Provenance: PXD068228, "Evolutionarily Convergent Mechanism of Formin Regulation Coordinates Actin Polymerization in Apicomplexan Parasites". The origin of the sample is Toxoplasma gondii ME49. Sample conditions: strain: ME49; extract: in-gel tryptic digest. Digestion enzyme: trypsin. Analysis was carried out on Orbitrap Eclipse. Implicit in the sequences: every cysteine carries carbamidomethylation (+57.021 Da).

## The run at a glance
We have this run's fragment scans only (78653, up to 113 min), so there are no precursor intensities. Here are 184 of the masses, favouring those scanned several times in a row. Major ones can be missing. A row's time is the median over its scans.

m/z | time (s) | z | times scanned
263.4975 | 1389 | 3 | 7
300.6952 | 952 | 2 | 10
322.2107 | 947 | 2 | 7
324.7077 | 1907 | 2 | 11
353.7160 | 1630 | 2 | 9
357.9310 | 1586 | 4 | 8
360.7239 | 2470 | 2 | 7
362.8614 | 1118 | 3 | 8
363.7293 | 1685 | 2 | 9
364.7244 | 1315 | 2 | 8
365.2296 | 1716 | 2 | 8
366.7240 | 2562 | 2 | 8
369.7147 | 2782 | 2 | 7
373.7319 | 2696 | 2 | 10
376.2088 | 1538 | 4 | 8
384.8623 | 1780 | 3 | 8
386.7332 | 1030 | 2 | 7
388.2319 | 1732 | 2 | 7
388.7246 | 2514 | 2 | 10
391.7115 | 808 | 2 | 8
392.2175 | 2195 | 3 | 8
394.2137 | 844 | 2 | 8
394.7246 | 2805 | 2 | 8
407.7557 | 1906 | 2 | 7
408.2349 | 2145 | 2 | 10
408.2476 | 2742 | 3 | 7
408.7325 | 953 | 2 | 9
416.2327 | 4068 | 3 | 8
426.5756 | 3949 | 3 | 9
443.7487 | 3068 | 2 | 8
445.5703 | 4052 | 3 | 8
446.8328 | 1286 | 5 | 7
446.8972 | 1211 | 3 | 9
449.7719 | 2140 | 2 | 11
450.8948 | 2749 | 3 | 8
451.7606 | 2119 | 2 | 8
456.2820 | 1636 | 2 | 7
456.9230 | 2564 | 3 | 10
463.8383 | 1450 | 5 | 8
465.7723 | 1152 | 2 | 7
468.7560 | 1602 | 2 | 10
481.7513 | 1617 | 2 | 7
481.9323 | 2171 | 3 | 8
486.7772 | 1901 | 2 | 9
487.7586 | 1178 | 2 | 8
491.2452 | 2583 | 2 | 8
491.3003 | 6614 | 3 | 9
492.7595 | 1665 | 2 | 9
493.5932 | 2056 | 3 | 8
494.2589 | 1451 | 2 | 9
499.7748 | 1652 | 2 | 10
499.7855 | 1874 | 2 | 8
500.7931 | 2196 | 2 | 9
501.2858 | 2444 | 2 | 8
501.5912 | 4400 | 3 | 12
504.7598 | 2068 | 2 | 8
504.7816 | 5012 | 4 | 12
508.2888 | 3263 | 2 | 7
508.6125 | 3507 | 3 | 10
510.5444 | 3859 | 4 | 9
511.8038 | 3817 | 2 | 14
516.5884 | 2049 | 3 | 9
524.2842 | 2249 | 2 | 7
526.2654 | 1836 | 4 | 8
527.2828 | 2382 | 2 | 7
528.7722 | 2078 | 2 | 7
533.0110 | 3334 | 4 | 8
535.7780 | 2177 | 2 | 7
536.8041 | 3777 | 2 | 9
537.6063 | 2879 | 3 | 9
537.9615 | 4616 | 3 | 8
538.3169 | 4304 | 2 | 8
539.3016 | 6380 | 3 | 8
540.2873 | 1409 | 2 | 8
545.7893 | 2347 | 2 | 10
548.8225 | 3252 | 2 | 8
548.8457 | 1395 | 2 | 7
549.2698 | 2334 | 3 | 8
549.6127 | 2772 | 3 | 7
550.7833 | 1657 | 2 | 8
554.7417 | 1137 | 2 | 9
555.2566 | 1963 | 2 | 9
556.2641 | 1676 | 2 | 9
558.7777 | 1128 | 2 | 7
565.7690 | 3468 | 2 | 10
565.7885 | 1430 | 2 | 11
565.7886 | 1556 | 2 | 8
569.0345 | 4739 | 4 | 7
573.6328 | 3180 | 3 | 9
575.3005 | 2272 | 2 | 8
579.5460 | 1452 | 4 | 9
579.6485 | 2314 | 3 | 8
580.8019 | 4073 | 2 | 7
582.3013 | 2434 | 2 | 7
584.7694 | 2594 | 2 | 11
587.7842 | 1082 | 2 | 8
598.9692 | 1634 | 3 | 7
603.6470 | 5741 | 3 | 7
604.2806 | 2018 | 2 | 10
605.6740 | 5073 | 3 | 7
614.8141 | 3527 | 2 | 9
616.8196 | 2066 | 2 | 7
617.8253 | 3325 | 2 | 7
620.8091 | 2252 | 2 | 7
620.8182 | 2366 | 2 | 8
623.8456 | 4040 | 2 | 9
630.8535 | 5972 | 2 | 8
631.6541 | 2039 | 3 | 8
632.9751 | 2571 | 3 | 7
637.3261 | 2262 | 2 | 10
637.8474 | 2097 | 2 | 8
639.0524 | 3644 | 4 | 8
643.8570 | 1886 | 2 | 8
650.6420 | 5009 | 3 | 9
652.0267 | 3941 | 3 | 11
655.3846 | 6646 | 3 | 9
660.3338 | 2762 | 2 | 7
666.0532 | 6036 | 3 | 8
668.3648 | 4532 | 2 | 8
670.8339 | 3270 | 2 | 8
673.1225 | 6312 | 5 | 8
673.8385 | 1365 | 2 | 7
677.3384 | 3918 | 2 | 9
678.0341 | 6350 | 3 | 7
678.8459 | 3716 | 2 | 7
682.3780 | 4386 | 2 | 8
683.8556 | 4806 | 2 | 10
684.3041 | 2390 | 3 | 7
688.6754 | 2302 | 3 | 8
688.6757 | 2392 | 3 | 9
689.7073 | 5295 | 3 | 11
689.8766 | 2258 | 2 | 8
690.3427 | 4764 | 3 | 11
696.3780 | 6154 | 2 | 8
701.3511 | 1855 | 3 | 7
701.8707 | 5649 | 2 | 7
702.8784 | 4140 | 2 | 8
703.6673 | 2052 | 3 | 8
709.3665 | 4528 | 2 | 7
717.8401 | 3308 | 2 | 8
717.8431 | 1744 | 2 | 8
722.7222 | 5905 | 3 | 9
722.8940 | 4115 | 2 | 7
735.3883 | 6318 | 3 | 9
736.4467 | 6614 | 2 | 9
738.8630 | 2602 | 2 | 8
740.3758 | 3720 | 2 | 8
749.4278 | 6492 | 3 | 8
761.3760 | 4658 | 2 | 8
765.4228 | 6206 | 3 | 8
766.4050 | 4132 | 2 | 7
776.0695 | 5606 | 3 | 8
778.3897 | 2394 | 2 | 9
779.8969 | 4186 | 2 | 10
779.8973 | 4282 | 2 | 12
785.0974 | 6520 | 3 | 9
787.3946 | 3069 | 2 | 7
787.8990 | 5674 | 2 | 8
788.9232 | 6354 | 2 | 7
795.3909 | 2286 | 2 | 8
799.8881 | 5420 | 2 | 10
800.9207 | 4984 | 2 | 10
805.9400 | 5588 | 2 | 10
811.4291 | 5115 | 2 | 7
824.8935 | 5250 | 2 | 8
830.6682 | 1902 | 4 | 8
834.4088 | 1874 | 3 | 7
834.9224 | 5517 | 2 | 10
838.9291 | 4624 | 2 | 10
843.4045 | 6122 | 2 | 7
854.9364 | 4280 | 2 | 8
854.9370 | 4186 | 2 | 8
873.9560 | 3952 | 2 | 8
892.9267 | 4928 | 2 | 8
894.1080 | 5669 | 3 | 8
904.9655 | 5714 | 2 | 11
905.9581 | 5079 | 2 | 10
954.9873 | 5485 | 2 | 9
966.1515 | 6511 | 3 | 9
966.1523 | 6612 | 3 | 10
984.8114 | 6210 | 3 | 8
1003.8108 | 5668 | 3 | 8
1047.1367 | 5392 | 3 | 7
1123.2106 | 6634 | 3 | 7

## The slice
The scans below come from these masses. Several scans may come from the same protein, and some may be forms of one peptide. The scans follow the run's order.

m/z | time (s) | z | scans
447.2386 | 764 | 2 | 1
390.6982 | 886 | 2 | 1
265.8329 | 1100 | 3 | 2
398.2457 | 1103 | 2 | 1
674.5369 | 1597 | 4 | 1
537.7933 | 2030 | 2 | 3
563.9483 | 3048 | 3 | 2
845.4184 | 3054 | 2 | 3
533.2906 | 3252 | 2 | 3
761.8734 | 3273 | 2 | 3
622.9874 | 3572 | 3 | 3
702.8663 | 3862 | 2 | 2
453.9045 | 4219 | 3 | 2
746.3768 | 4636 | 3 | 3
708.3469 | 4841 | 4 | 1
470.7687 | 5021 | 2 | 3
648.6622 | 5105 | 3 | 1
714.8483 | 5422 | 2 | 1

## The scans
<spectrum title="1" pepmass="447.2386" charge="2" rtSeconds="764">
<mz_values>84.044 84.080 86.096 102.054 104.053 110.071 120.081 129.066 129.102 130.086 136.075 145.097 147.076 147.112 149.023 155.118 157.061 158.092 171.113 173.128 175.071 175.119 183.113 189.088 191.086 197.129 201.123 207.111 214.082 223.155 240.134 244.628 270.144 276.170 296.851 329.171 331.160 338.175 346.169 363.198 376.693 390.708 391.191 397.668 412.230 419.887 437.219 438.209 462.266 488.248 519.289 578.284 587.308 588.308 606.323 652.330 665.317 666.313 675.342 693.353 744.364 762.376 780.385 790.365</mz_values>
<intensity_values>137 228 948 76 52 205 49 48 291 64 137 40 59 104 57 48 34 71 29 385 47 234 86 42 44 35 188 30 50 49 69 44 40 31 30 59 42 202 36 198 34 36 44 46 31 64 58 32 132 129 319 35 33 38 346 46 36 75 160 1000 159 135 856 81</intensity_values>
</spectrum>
Peak assignments:
- imm(L/I), 86.096
- int SS-CO, 147.076
- int SS-H2O, 157.061
- y1-NH3, 158.092
- a2, 173.128
- int SS, 175.071
- y1, 175.119
- b2-H2O, 183.113
- int ST, 189.088
- b2, 201.123
- b3-H2O, 270.144
- y2, 276.170
- int SSGV, 331.160
- y7-H2O^2, 338.175
- y3-NH3, 346.169
- y3, 363.198
- y4, 462.266
- y5, 519.289
- y6-H2O, 588.308
- y6, 606.323
- y7-H2O, 675.342
- y7, 693.353
- y8-H2O, 762.376
- y8, 780.385
Call: LSSSGVSTR (0.99)
Source protein: Pre-mRNA branch site protein p14, putative (TGME49_305010, A0A125YY00)

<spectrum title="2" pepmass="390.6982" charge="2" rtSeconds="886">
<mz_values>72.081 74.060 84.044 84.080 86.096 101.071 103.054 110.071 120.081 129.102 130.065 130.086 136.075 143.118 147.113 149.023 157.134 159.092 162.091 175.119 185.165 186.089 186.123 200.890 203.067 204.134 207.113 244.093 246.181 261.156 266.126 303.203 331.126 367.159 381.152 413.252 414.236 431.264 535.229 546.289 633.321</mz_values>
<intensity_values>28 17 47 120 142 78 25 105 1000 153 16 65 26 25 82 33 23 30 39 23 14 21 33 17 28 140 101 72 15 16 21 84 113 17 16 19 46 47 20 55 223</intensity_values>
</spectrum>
Peak assignments:
- imm(V), 72.081
- imm(Q-NH3), 84.044
- imm(K-NH3), 84.080
- imm(Q), 101.071
- imm(F), 120.081
- y1-H2O, 129.102
- y1-NH3, 130.086
- y1, 147.113
- y2-H2O, 186.123
- int SD, 203.067
- y2, 204.134
- a2, 207.113
- int DQ, 244.093
- y3, 303.203
- int SDQ, 331.126
- y4-H2O, 413.252
- y4-NH3, 414.236
- y4, 431.264
- y5, 546.289
- y6, 633.321
Call: FSDQVGK (0.99)
Source protein: XPA binding protein 2 family protein (TGME49_305240, A0A125YX83)

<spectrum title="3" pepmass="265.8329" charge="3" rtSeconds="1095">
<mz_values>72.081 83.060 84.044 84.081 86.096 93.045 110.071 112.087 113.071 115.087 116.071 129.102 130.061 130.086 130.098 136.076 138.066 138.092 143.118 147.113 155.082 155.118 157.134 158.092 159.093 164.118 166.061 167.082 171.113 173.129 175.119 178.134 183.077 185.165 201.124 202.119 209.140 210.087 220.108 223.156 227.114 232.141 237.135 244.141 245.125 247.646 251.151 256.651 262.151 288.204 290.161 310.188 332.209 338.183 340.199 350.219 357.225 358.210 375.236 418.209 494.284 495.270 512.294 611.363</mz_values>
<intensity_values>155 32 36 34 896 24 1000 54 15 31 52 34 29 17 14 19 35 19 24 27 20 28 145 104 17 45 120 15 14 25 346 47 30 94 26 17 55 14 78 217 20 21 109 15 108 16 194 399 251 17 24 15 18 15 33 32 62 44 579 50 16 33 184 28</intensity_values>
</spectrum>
Peak assignments:
- imm(V), 72.081
- imm(L/I), 86.096
- imm(H), 110.071
- imm(R-NH3), 112.087
- a2, 157.134
- y1-NH3, 158.092
- int LS-CO, 173.129
- y1, 175.119
- int LS, 201.124
- int VH-CO, 209.140
- int HL-CO, 223.156
- int VH, 237.135
- y2-H2O, 244.141
- y2-NH3, 245.125
- y4-H2O^2, 247.646
- int HL, 251.151
- y4^2, 256.651
- y2, 262.151
- int HLS, 338.183
- int LVH, 350.219
- y3-H2O, 357.225
- y3-NH3, 358.210
- y3, 375.236
- y4-H2O, 494.284
- y4-NH3, 495.270
- y4, 512.294
- y5, 611.363
Call: ALVHLSR (0.99)
Source protein: XPA binding protein 2 family protein (TGME49_305240, A0A125YX83)

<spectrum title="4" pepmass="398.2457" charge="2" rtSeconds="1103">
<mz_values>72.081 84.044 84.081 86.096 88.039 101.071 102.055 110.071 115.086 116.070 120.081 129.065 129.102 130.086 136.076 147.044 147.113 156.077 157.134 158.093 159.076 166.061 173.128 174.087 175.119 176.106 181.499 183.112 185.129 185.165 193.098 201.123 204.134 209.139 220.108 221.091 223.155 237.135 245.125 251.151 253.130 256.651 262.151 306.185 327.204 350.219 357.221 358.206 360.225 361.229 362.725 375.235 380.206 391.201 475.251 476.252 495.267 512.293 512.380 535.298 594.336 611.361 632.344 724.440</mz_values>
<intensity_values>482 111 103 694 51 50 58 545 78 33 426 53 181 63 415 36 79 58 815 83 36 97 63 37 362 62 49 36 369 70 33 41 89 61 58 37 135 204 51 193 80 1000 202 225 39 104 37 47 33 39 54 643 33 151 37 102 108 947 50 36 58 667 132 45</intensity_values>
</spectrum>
Same neutral mass as scan 3, at another charge and at about the same time. Recurring here: that scan's y1, y2, y3, y4, y4^2 and y5.
Peak assignments:
- imm(V), 72.081
- imm(L/I), 86.096
- imm(H), 110.071
- a2, 157.134
- y1-NH3, 158.093
- int LS-CO, 173.128
- y1, 175.119
- int LS-H2O, 183.112
- b2, 185.129
- int LS, 201.123
- int VH-CO, 209.139
- int HL-CO, 223.155
- int VH, 237.135
- y2-NH3, 245.125
- int HL, 251.151
- y4^2, 256.651
- y2, 262.151
- y5^2, 306.185
- int LVH, 350.219
- y3-H2O, 357.221
- y3-NH3, 358.206
- y6^2, 362.725
- y3, 375.235
- y4-NH3, 495.267
- y4, 512.293
- y5-NH3, 594.336
- y5, 611.361
- y6, 724.440
Call: ALVHLSR (0.99)
Source protein: XPA binding protein 2 family protein (TGME49_305240, A0A125YX83)

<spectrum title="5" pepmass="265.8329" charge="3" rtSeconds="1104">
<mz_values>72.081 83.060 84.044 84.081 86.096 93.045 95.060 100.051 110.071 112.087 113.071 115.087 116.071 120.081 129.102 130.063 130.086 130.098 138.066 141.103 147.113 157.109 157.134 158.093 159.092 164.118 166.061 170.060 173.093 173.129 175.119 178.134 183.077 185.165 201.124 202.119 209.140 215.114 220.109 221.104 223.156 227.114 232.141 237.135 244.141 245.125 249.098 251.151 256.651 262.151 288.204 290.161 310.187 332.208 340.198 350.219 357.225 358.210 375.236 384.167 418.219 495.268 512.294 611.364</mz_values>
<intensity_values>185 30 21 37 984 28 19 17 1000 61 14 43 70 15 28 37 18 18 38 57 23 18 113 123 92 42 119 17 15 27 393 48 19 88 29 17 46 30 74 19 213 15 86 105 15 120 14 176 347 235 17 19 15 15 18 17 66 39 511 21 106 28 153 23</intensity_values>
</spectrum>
Same precursor as scan 3 and at about the same time. Shared peaks include that scan's y1, y2, y3, y4, y4^2 and y5.
Peak assignments:
- imm(V), 72.081
- imm(L/I), 86.096
- imm(H), 110.071
- imm(R-NH3), 112.087
- y1-H2O, 157.109
- a2, 157.134
- y1-NH3, 158.093
- int LS-CO, 173.129
- y1, 175.119
- int LS, 201.124
- int VH-CO, 209.140
- int HL-CO, 223.156
- int VH, 237.135
- y2-H2O, 244.141
- y2-NH3, 245.125
- int HL, 251.151
- y4^2, 256.651
- y2, 262.151
- int LVH, 350.219
- y3-H2O, 357.225
- y3-NH3, 358.210
- y3, 375.236
- y4-NH3, 495.268
- y4, 512.294
- y5, 611.364
Call: ALVHLSR (0.99)
Source protein: XPA binding protein 2 family protein (TGME49_305240, A0A125YX83)

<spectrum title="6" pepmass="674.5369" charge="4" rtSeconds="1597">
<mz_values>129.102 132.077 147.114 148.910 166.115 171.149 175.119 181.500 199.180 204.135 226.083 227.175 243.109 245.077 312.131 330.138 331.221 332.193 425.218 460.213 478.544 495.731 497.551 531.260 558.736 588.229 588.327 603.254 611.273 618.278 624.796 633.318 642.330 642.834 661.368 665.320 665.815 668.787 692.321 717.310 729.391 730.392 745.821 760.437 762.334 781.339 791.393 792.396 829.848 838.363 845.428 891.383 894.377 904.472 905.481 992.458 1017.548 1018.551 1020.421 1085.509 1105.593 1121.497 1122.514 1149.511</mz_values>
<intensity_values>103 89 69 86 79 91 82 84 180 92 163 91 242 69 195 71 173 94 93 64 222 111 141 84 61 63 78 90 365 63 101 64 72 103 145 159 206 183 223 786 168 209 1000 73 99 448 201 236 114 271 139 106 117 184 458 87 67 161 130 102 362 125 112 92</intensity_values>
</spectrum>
Peak assignments:
- y2^2, 166.115
- y1, 175.119
- int ED, 245.077
- y2, 331.221
- y8^2, 460.213
- y13^3, 478.544
- y9^2, 495.731
- y14^3, 497.551
- y10^2, 531.260
- b9-H2O^2, 558.736
- y5, 588.327
- b10^2, 603.254
- y11^2, 611.273
- y12^2, 668.787
- y13^2, 717.310
- y14^2, 745.821
- b6, 762.334
- y15^2, 781.339
- y16-NH3^2, 829.848
- y16^2, 838.363
- b7, 891.383
- y17-NH3^2, 894.377
- b8, 1020.421
Call: M[Oxidation]KELEDEENAGPDCAASEDAADRR (0.99)
Source protein: XPA binding protein 2 family protein (TGME49_305240, A0A125YX83)
Likely also present: NQSIIVSGESGAGK (2+), giving y1 147.114, y2 204.135, b2 243.109, y4 332.193, y8 692.321, y9 791.393, y10 904.472

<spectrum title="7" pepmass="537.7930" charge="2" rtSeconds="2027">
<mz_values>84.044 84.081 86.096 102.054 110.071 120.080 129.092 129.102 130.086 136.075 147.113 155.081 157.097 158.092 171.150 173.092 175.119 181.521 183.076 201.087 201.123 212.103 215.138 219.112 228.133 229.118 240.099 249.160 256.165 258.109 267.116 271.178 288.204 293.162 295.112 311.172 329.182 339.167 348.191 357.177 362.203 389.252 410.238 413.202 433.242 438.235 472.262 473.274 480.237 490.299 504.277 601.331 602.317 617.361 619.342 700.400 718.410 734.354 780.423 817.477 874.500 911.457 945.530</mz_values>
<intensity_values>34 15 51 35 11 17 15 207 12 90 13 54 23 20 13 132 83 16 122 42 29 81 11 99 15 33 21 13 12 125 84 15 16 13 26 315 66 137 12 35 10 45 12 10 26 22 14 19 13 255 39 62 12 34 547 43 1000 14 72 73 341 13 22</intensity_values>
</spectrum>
Peak assignments:
- imm(E-H2O), 84.044
- imm(L/I), 86.096
- a1, 102.054
- int GV-CO, 129.102
- int GV, 157.097
- y1-NH3, 158.092
- a2, 173.092
- y1, 175.119
- b2-H2O, 183.076
- b2, 201.087
- int VE-CO, 201.123
- int TL, 215.138
- int AGV, 228.133
- int VE, 229.118
- b3-H2O, 240.099
- int GVV, 256.165
- b3, 258.109
- y2-NH3, 271.178
- y2, 288.204
- a4, 329.182
- b4-H2O, 339.167
- b4, 357.177
- y3, 389.252
- b5-H2O, 438.235
- y9^2, 473.274
- y4, 490.299
- y5-H2O, 601.331
- y5-NH3, 602.317
- y5, 619.342
- y6-H2O, 700.400
- y6, 718.410
- y7, 817.477
- y8, 874.500
- y9, 945.530
Call: EAGVVETTLR (0.99)
Source protein: XPA binding protein 2 family protein (TGME49_305240, A0A125YX83)
Likely also present: YMYLAAQSK (2+), giving y1 147.113, b2 295.112, y3 362.203, y4 433.242, y5 504.277, y6 617.361, y7 780.423

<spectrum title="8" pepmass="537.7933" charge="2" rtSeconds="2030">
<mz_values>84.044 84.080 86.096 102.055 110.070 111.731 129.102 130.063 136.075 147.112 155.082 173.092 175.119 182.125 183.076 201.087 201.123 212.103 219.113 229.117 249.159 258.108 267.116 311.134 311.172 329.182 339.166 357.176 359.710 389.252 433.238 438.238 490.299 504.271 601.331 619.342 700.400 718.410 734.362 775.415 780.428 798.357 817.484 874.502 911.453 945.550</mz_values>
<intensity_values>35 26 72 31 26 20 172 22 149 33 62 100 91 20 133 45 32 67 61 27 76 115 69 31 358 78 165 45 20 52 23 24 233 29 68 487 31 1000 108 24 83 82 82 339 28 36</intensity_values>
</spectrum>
The same precursor as scan 7 and at about the same time. Recurring here: scan 7's b4, y1, y3, y4, y5, y6, y7 and y8.
Peak assignments:
- imm(E-H2O), 84.044
- imm(L/I), 86.096
- a1, 102.055
- a2, 173.092
- y1, 175.119
- b2-H2O, 183.076
- b2, 201.087
- int VE-CO, 201.123
- int VE, 229.117
- b3, 258.108
- a4, 329.182
- b4-H2O, 339.166
- b4, 357.176
- y6^2, 359.710
- y3, 389.252
- b5-H2O, 438.238
- y4, 490.299
- y5-H2O, 601.331
- y5, 619.342
- y6-H2O, 700.400
- y6, 718.410
- y7, 817.484
- y8, 874.502
Call: EAGVVETTLR (0.99)
Source protein: XPA binding protein 2 family protein (TGME49_305240, A0A125YX83)

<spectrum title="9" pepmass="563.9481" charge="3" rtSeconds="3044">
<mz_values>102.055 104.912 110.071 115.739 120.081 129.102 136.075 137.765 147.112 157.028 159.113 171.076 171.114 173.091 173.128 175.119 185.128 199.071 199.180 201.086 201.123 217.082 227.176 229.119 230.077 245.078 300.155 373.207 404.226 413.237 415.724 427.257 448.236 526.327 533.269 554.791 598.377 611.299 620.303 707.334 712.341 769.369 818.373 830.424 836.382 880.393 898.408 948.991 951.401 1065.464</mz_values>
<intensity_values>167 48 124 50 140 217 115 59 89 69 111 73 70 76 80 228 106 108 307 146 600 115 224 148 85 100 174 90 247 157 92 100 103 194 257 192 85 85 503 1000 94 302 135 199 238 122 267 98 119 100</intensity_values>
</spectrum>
Peak assignments:
- imm(E), 102.055
- int AE-CO, 173.091
- y1, 175.119
- int LA, 185.128
- int ES-H2O, 199.071
- a2, 199.180
- int AE, 201.086
- int EV-CO, 201.123
- int ES, 217.082
- b2, 227.176
- int EV, 229.119
- int ND, 230.077
- int DE, 245.078
- int AEV, 300.155
- y3, 404.226
- b4, 427.257
- b5, 526.327
- y4, 533.269
- y5, 620.303
- y6, 707.334
- y7-H2O, 818.373
- y7, 836.382
- y8, 951.401
- y9, 1065.464
Call: LLAEVVNDESSETQR (0.99)
Source protein: XPA binding protein 2 family protein (TGME49_305240, A0A125YX83)

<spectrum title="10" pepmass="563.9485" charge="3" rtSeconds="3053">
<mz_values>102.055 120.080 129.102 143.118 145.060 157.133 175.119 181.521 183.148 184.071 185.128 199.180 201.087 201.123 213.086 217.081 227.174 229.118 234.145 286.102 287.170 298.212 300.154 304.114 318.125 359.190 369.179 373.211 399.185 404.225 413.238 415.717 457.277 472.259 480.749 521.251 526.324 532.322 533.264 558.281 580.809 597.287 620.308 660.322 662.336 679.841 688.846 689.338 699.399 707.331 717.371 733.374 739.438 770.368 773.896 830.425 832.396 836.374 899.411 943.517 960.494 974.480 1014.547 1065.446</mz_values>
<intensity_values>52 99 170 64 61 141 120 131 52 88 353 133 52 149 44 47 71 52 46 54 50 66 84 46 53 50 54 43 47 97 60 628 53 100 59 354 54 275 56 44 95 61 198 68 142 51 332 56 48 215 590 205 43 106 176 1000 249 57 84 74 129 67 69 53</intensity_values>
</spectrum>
The same precursor as scan 9 and at about the same time. The peaks in common include that scan's b2, b5, y1, y3, y4, y6, y7 and y9.
Peak assignments:
- imm(E), 102.055
- y1, 175.119
- a2, 199.180
- b2, 227.174
- b3, 298.212
- y3, 404.225
- b5, 526.324
- y4, 533.264
- y6, 707.331
- b7, 739.438
- y7, 836.374
- y9, 1065.446
Call: LLAEVVNDESSETQR (0.90)
Source protein: XPA binding protein 2 family protein (TGME49_305240, A0A125YX83)
Likely also present: GSGLSESLKDPVSVCR (3+), giving b2 145.060, y4 521.251, y6 717.371, y7 832.396, y8 960.494, b10 974.480

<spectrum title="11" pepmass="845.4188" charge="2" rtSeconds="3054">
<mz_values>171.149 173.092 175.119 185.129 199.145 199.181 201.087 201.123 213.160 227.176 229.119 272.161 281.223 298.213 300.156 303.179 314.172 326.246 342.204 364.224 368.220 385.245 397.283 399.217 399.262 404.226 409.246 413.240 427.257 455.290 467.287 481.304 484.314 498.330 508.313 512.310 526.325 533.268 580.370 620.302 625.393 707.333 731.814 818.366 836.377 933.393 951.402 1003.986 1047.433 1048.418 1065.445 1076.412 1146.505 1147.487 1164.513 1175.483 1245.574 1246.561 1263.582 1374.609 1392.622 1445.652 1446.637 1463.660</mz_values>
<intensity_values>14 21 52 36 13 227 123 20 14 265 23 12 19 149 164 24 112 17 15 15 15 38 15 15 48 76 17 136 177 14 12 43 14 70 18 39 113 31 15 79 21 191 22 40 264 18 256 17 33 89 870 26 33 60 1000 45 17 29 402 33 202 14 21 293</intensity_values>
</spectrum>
Same neutral mass as scan 9, at another charge and at about the same time. Recurring here: scan 9's y1, y3, y4, y5, y6, y7, y8 and y9.
Peak assignments:
- int VV-CO, 171.149
- int AE-CO, 173.092
- y1, 175.119
- int LA, 185.129
- int VV, 199.145
- a2, 199.181
- int AE, 201.087
- int EV-CO, 201.123
- b2, 227.176
- int EV, 229.119
- b3, 298.213
- int AEV, 300.156
- y2, 303.179
- int LAE, 314.172
- a4, 399.262
- y3, 404.226
- b4-H2O, 409.246
- int LAEV, 413.240
- b4, 427.257
- a5, 498.330
- b5-H2O, 508.313
- b5, 526.325
- y4, 533.268
- y5, 620.302
- b6, 625.393
- y6, 707.333
- y7-H2O, 818.366
- y7, 836.377
- y8-H2O, 933.393
- y8, 951.402
- y9-H2O, 1047.433
- y9-NH3, 1048.418
- y9, 1065.445
- y10-H2O, 1146.505
- y10-NH3, 1147.487
- y10, 1164.513
- y11-H2O, 1245.574
- y11-NH3, 1246.561
- y11, 1263.582
- y12-H2O, 1374.609
- y12, 1392.622
- y13-H2O, 1445.652
- y13-NH3, 1446.637
- y13, 1463.660
Call: LLAEVVNDESSETQR (0.99)
Source protein: XPA binding protein 2 family protein (TGME49_305240, A0A125YX83)

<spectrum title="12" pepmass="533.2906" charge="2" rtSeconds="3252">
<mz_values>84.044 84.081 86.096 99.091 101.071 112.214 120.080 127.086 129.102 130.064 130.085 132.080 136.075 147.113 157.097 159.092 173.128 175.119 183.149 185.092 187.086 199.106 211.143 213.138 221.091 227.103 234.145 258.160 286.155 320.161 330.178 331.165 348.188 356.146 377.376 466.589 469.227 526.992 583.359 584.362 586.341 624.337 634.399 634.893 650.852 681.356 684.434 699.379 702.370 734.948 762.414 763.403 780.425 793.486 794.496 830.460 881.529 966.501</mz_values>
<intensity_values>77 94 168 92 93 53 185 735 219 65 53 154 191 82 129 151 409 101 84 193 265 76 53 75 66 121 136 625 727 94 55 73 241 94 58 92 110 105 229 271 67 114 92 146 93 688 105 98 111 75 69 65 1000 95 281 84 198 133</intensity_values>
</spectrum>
Peak assignments:
- imm(K-NH3), 84.081
- imm(L/I), 86.096
- y1-H2O, 129.102
- y1-NH3, 130.085
- imm(Y), 136.075
- y1, 147.113
- int VG, 157.097
- imm(W), 159.092
- int GY, 221.091
- y2, 234.145
- a2, 258.160
- b2, 286.155
- int VGY, 320.161
- y3-H2O, 330.178
- y3-NH3, 331.165
- y3, 348.188
- y5, 624.337
- y6, 681.356
- y7-H2O, 762.414
- y7-NH3, 763.403
- y7, 780.425
- y8, 966.501
Call: VWVGYLNSK (0.99)
Source protein: XPA binding protein 2 family protein (TGME49_305240, A0A125YX83)

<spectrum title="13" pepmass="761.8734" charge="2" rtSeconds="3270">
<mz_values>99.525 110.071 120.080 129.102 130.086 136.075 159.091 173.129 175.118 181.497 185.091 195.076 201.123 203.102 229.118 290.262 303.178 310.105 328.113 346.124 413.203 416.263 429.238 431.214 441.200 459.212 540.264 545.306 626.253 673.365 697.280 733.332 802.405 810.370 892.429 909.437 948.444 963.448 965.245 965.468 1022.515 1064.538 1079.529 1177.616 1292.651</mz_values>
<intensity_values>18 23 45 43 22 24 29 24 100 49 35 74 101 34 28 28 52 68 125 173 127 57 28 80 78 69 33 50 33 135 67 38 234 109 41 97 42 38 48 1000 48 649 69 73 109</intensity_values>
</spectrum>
Peak assignments:
- imm(Y), 136.075
- y1, 175.118
- int DI-CO, 201.123
- a2, 203.102
- int DI, 229.118
- y2, 303.178
- b3-H2O, 328.113
- b3, 346.124
- y3, 416.263
- int TDIV, 429.238
- a4, 431.214
- b4-H2O, 441.200
- b4, 459.212
- b5-H2O, 540.264
- y4, 545.306
- y5, 673.365
- y6, 802.405
- y7-NH3, 948.444
- y7, 965.468
- y8, 1064.538
- y9, 1177.616
- y10, 1292.651
Call: ETDIVYEQELQR (0.99)
Source protein: XPA binding protein 2 family protein (TGME49_305240, A0A125YX83)

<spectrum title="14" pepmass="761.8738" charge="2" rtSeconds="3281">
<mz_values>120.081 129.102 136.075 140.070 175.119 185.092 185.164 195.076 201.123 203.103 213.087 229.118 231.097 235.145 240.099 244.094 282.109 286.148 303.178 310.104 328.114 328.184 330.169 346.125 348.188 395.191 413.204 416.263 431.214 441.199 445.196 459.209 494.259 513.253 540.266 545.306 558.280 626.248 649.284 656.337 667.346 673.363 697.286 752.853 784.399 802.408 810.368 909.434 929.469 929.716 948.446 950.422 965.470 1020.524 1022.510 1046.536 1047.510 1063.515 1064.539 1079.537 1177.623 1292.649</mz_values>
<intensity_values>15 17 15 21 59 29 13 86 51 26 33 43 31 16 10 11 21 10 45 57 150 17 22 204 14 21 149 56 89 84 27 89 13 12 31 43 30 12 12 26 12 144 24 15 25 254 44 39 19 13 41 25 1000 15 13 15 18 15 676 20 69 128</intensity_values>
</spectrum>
Same precursor as scan 13 and at about the same time. The peaks in common include scan 13's y3, y4, y5, y6, y7, y8, y9 and y10.
Peak assignments:
- imm(Y), 136.075
- y1, 175.119
- int DI-CO, 201.123
- a2, 203.103
- b2-H2O, 213.087
- int DI, 229.118
- b2, 231.097
- y2-NH3, 286.148
- y2, 303.178
- b3-H2O, 328.114
- int TDI, 330.169
- b3, 346.125
- y3, 416.263
- a4, 431.214
- b4-H2O, 441.199
- b4, 459.209
- b5-H2O, 540.266
- y4, 545.306
- b5, 558.280
- y5-NH3, 656.337
- y5, 673.363
- y6-H2O, 784.399
- y6, 802.408
- y7-NH3, 948.446
- y7, 965.470
- y8-H2O, 1046.536
- y8-NH3, 1047.510
- y8, 1064.539
- y9, 1177.623
- y10, 1292.649
Call: ETDIVYEQELQR (0.99)
Source protein: XPA binding protein 2 family protein (TGME49_305240, A0A125YX83)

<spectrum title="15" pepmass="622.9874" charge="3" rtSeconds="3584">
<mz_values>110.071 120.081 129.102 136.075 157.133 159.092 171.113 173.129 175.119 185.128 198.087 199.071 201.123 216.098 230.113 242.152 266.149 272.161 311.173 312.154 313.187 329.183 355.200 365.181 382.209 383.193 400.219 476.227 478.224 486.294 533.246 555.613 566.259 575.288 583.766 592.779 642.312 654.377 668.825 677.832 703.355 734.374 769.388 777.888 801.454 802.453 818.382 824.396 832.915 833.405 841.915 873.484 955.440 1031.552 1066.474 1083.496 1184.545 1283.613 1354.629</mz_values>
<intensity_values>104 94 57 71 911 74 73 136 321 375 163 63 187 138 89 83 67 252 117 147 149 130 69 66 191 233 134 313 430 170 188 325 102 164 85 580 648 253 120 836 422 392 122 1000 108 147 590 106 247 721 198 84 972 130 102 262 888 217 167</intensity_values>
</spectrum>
Peak assignments:
- imm(H), 110.071
- a2, 157.133
- imm(W), 159.092
- int AV, 171.113
- int SL-CO, 173.129
- y1, 175.119
- b2, 185.128
- int QS-H2O, 198.087
- int SL, 201.123
- int QS, 216.098
- int TQ, 230.113
- int LQ, 242.152
- int SLA, 272.161
- int LQS-H2O, 311.173
- b3, 313.187
- int LQS, 329.183
- b4-H2O, 382.209
- b4-NH3, 383.193
- b4, 400.219
- y3, 476.227
- y7^2, 478.224
- y8-H2O^2, 533.246
- y4, 575.288
- y9-H2O^2, 583.766
- y9^2, 592.779
- y10^2, 642.312
- y11-H2O^2, 668.825
- y11^2, 677.832
- y5, 703.355
- y12^2, 734.374
- y13^2, 777.888
- y6, 818.382
- y14-H2O^2, 832.915
- y14-NH3^2, 833.405
- y14^2, 841.915
- y7, 955.440
- b10-H2O, 1031.552
- y8-NH3, 1066.474
- y8, 1083.496
- y9, 1184.545
- y10, 1283.613
Call: ALQSLAVTQHDQVWDR (0.99)
Source protein: XPA binding protein 2 family protein (TGME49_305240, A0A125YX83)

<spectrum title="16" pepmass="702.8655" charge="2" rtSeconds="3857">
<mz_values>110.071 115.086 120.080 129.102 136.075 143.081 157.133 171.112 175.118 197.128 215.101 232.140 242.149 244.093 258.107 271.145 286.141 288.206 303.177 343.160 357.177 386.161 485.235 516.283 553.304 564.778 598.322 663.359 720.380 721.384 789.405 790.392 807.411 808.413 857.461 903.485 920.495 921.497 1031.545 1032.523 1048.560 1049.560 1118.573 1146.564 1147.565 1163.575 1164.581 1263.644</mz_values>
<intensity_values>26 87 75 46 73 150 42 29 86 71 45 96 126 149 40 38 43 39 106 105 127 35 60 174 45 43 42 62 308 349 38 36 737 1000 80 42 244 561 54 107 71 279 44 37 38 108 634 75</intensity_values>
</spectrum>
Peak assignments:
- a2, 115.086
- imm(F), 120.080
- b2, 143.081
- int AV, 171.112
- y1, 175.118
- int VD, 215.101
- y2, 232.140
- b3, 242.149
- int DQ, 244.093
- int AVD, 286.141
- y3, 303.177
- int VDQ, 343.160
- b4, 357.177
- b5, 485.235
- y5, 516.283
- b6, 598.322
- y6, 663.359
- y7, 720.380
- y8-H2O, 789.405
- y8-NH3, 790.392
- y8, 807.411
- y9, 920.495
- y10, 1048.560
- y11-NH3, 1146.564
- y11-NH3 isotope, 1147.565
- y11, 1163.575
Call: AAVDQLSGFNVAGR (0.99)
Source protein: Pre-mRNA branch site protein p14, putative (TGME49_305010, A0A125YY00)

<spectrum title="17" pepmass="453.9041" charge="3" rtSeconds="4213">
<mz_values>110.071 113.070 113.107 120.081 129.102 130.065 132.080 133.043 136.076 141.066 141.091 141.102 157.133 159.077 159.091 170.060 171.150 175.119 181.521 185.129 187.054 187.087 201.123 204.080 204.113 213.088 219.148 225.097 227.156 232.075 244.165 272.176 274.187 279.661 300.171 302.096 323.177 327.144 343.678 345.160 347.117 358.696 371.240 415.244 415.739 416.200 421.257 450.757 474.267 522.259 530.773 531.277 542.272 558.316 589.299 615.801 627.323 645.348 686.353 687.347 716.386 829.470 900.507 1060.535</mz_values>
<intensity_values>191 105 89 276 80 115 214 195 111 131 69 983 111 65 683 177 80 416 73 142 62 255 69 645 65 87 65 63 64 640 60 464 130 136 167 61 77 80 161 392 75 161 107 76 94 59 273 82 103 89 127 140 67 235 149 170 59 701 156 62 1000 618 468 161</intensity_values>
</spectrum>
Peak assignments:
- imm(H), 110.071
- imm(F), 120.081
- imm(C(cam)), 133.043
- int AS-H2O, 141.066
- int AL-CO, 157.133
- int AS, 159.077
- imm(W), 159.091
- y1, 175.119
- int AL, 185.129
- int CA-CO, 204.080
- int SH, 225.097
- int CA, 232.075
- a2, 272.176
- y2, 274.187
- y4^2, 279.661
- b2, 300.171
- y5^2, 323.177
- int CAL, 345.160
- int WC, 347.117
- y6^2, 358.696
- int CALA, 416.200
- y3, 421.257
- y8^2, 450.757
- y9-NH3^2, 522.259
- y9^2, 530.773
- y9^2 isotope, 531.277
- y4, 558.316
- y5, 645.348
- y6, 716.386
- y7, 829.470
- y8, 900.507
- y9, 1060.535
Call: LWCALASHFVR (0.98)
Source protein: XPA binding protein 2 family protein (TGME49_305240, A0A125YX83)

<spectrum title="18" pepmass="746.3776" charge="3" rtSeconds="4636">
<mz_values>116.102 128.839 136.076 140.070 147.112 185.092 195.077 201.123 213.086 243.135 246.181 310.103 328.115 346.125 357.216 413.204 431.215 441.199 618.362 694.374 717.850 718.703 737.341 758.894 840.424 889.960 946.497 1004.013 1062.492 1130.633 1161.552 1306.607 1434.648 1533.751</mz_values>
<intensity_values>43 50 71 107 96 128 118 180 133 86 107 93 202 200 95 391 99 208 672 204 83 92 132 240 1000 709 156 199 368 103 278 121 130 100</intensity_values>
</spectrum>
Peak assignments:
- imm(Y), 136.076
- y1, 147.112
- b2-H2O, 213.086
- int EL, 243.135
- y2, 246.181
- b3-H2O, 328.115
- b3, 346.125
- y3-NH3, 357.216
- b4-H2O, 441.199
- y5, 618.362
- y11^2, 694.374
- y12^2, 758.894
- y13^2, 840.424
- y14^2, 889.960
- y15^2, 946.497
- y16^2, 1004.013
- y9, 1130.633
Call: ETDIVYEQELQRDPFQVK (0.99)
Source protein: XPA binding protein 2 family protein (TGME49_305240, A0A125YX83)

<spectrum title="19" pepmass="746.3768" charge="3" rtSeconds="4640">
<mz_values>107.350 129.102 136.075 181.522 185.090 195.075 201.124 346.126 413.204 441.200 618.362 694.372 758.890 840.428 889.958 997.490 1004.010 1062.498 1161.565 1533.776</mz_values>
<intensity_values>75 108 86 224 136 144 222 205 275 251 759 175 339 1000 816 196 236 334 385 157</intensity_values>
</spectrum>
The same precursor as scan 18 and at about the same time. Shared peaks include scan 18's b3, y5, y11^2, y12^2, y13^2, y14^2 and y16^2.
Peak assignments:
- y1-H2O, 129.102
- imm(Y), 136.075
- b3, 346.126
- b4-H2O, 441.200
- y5, 618.362
- y11^2, 694.372
- y12^2, 758.890
- y13^2, 840.428
- y14^2, 889.958
- y16^2, 1004.010
Call: ETDIVYEQELQRDPFQVK (0.90)
Source protein: XPA binding protein 2 family protein (TGME49_305240, A0A125YX83)

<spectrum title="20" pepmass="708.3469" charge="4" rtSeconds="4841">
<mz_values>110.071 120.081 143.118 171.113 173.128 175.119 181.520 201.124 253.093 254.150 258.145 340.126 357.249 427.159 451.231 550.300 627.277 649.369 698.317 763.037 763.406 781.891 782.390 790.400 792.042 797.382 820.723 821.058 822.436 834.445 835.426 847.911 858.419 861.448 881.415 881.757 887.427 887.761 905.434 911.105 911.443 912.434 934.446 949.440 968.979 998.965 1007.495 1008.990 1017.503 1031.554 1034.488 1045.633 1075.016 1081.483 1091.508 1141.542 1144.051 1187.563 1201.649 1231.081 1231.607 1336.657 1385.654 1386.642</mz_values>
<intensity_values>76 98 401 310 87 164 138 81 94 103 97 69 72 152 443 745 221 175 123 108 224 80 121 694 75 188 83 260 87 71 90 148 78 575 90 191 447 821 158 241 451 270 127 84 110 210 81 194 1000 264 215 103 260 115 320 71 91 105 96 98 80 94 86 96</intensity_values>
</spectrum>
Peak assignments:
- imm(H), 110.071
- imm(F), 120.081
- a2, 143.118
- b2, 171.113
- int SL-CO, 173.128
- y1, 175.119
- int SL, 201.124
- int HD, 253.093
- b3, 258.145
- int SHD, 340.126
- int SSHD, 427.159
- y3, 451.231
- y4, 550.300
- y5, 649.369
- y6, 763.406
- y13-NH3^2, 781.891
- y13-NH3^2 isotope, 782.390
- y13^2, 790.400
- b8, 797.382
- y21^3, 820.723
- y7, 834.445
- y14^2, 847.911
- y22^3, 858.419
- y23^3, 887.427
- y23^3 isotope, 887.761
- y24^3, 911.105
- y24^3 isotope, 911.443
- y15^2, 912.434
- b17^2, 934.446
- y16^2, 968.979
- b18^2, 998.965
- y17-NH3^2, 1008.990
- y17^2, 1017.503
- b19^2, 1034.488
- y18^2, 1075.016
- b20^2, 1091.508
- y11, 1336.657
Call: VASLSSHDPLEDSRPFEEANVVFER (0.99)
Source protein: XPA binding protein 2 family protein (TGME49_305240, A0A125YX83)

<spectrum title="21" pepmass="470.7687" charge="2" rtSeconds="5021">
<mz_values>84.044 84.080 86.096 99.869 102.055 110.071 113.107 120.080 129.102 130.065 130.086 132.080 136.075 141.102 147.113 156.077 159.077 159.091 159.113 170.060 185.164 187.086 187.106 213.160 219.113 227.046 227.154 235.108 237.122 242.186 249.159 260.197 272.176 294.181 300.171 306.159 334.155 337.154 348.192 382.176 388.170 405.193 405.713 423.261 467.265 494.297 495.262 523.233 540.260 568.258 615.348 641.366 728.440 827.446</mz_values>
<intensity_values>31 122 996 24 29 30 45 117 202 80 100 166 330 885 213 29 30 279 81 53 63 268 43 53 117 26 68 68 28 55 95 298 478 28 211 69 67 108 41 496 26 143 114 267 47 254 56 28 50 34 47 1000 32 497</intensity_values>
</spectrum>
Peak assignments:
- imm(K-NH3), 84.080
- imm(L/I), 86.096
- imm(F), 120.080
- y1-H2O, 129.102
- y1-NH3, 130.086
- imm(Y), 136.075
- y1, 147.113
- imm(W), 159.091
- int FA, 219.113
- int AY, 235.108
- y2-H2O, 242.186
- y2, 260.197
- a2, 272.176
- b2, 300.171
- int WF-CO, 306.159
- int WF, 334.155
- int AYL, 348.192
- int FAY, 382.176
- int WFA, 405.193
- y6-NH3^2, 405.713
- y3, 423.261
- y4, 494.297
- int FAYL, 495.262
- int WFAY, 568.258
- y5, 641.366
- y6, 827.446
Call: LWFAYLK (0.99)
Source protein: XPA binding protein 2 family protein (TGME49_305240, A0A125YX83)

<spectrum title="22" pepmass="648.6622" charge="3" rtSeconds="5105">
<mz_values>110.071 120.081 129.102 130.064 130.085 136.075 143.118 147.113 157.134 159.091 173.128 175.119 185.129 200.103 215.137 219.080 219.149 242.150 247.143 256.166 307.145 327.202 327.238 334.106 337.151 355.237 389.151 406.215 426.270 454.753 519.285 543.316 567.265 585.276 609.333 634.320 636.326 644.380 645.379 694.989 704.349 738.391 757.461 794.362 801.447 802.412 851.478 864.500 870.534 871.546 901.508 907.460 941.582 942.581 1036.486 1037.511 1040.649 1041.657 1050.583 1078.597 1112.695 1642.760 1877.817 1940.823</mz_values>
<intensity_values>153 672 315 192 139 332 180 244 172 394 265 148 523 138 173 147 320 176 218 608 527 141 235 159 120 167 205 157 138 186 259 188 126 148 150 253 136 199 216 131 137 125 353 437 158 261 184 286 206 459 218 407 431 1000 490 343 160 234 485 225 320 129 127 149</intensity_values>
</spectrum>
Peak assignments:
- imm(H), 110.071
- y1-H2O, 129.102
- y1-NH3, 130.085
- y1, 147.113
- imm(W), 159.091
- y2, 307.145
- y3, 406.215
- b7^2, 454.753
- b5, 609.333
- y5, 634.320
- b11-H2O^2, 704.349
- y6, 794.362
- y8, 1036.486
Call: TKHELWLELCDLVCK (0.99)
Source protein: XPA binding protein 2 family protein (TGME49_305240, A0A125YX83)

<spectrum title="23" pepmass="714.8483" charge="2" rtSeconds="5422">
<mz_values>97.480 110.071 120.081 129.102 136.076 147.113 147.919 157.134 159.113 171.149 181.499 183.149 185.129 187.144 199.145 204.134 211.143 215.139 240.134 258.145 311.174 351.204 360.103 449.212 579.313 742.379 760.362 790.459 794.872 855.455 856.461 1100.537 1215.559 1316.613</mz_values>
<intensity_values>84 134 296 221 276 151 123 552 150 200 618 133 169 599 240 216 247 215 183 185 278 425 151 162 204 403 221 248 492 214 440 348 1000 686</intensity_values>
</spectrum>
Peak assignments:
- imm(F), 120.081
- y1-H2O, 129.102
- imm(Y), 136.076
- y1, 147.113
- a2, 187.144
- y2, 204.134
- b2, 215.139
- y3, 351.204
- int DDE, 360.103
- y5, 579.313
- y6, 742.379
- y7, 855.455
Call: ITDDELYDIFGK (0.99)
Source protein: Pre-mRNA branch site protein p14, putative (TGME49_305010, A0A125YY00)

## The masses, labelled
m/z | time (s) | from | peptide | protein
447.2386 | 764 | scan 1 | LSSSGVSTR | Pre-mRNA branch site protein p14, putative (A0A125YY00)
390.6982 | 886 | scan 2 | FSDQVGK | XPA binding protein 2 family protein (A0A125YX83)
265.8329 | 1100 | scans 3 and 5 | ALVHLSR | XPA binding protein 2 family protein (A0A125YX83)
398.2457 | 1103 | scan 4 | ALVHLSR | XPA binding protein 2 family protein (A0A125YX83)
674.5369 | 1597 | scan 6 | M[Oxidation]KELEDEENAGPDCAASEDAADRR | XPA binding protein 2 family protein (A0A125YX83)
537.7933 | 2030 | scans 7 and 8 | EAGVVETTLR | XPA binding protein 2 family protein (A0A125YX83)
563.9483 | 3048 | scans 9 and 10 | LLAEVVNDESSETQR | XPA binding protein 2 family protein (A0A125YX83)
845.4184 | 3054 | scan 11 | LLAEVVNDESSETQR | XPA binding protein 2 family protein (A0A125YX83)
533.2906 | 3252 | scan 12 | VWVGYLNSK | XPA binding protein 2 family protein (A0A125YX83)
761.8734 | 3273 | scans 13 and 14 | ETDIVYEQELQR | XPA binding protein 2 family protein (A0A125YX83)
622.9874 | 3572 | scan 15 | ALQSLAVTQHDQVWDR | XPA binding protein 2 family protein (A0A125YX83)
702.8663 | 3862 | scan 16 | AAVDQLSGFNVAGR | Pre-mRNA branch site protein p14, putative (A0A125YY00)
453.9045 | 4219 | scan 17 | LWCALASHFVR | XPA binding protein 2 family protein (A0A125YX83)
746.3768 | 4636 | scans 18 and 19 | ETDIVYEQELQRDPFQVK | XPA binding protein 2 family protein (A0A125YX83)
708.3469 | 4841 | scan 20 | VASLSSHDPLEDSRPFEEANVVFER | XPA binding protein 2 family protein (A0A125YX83)
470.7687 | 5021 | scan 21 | LWFAYLK | XPA binding protein 2 family protein (A0A125YX83)
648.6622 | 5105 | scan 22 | TKHELWLELCDLVCK | XPA binding protein 2 family protein (A0A125YX83)
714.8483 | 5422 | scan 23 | ITDDELYDIFGK | Pre-mRNA branch site protein p14, putative (A0A125YY00)

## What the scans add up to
- Scans 1, 16 and 23: 3 peptides of Pre-mRNA branch site protein p14, putative (TGME49_305010, A0A125YY00). These scans cover residues 32-40, 63-74 and 105-118 of its 156 residues.
- Scans 2, 3, 4, 5, 6, 7, 8, 9, 10, 11, 12, 13, 14, 15, 17, 18, 19, 20, 21 and 22: 13 peptides of XPA binding protein 2 family protein (TGME49_305240, A0A125YX83). These scans cover residues 42-68, 93-99, 102-133, 161-176, 183-192, 226-255, 276-293 and 336-359 of its 966 residues.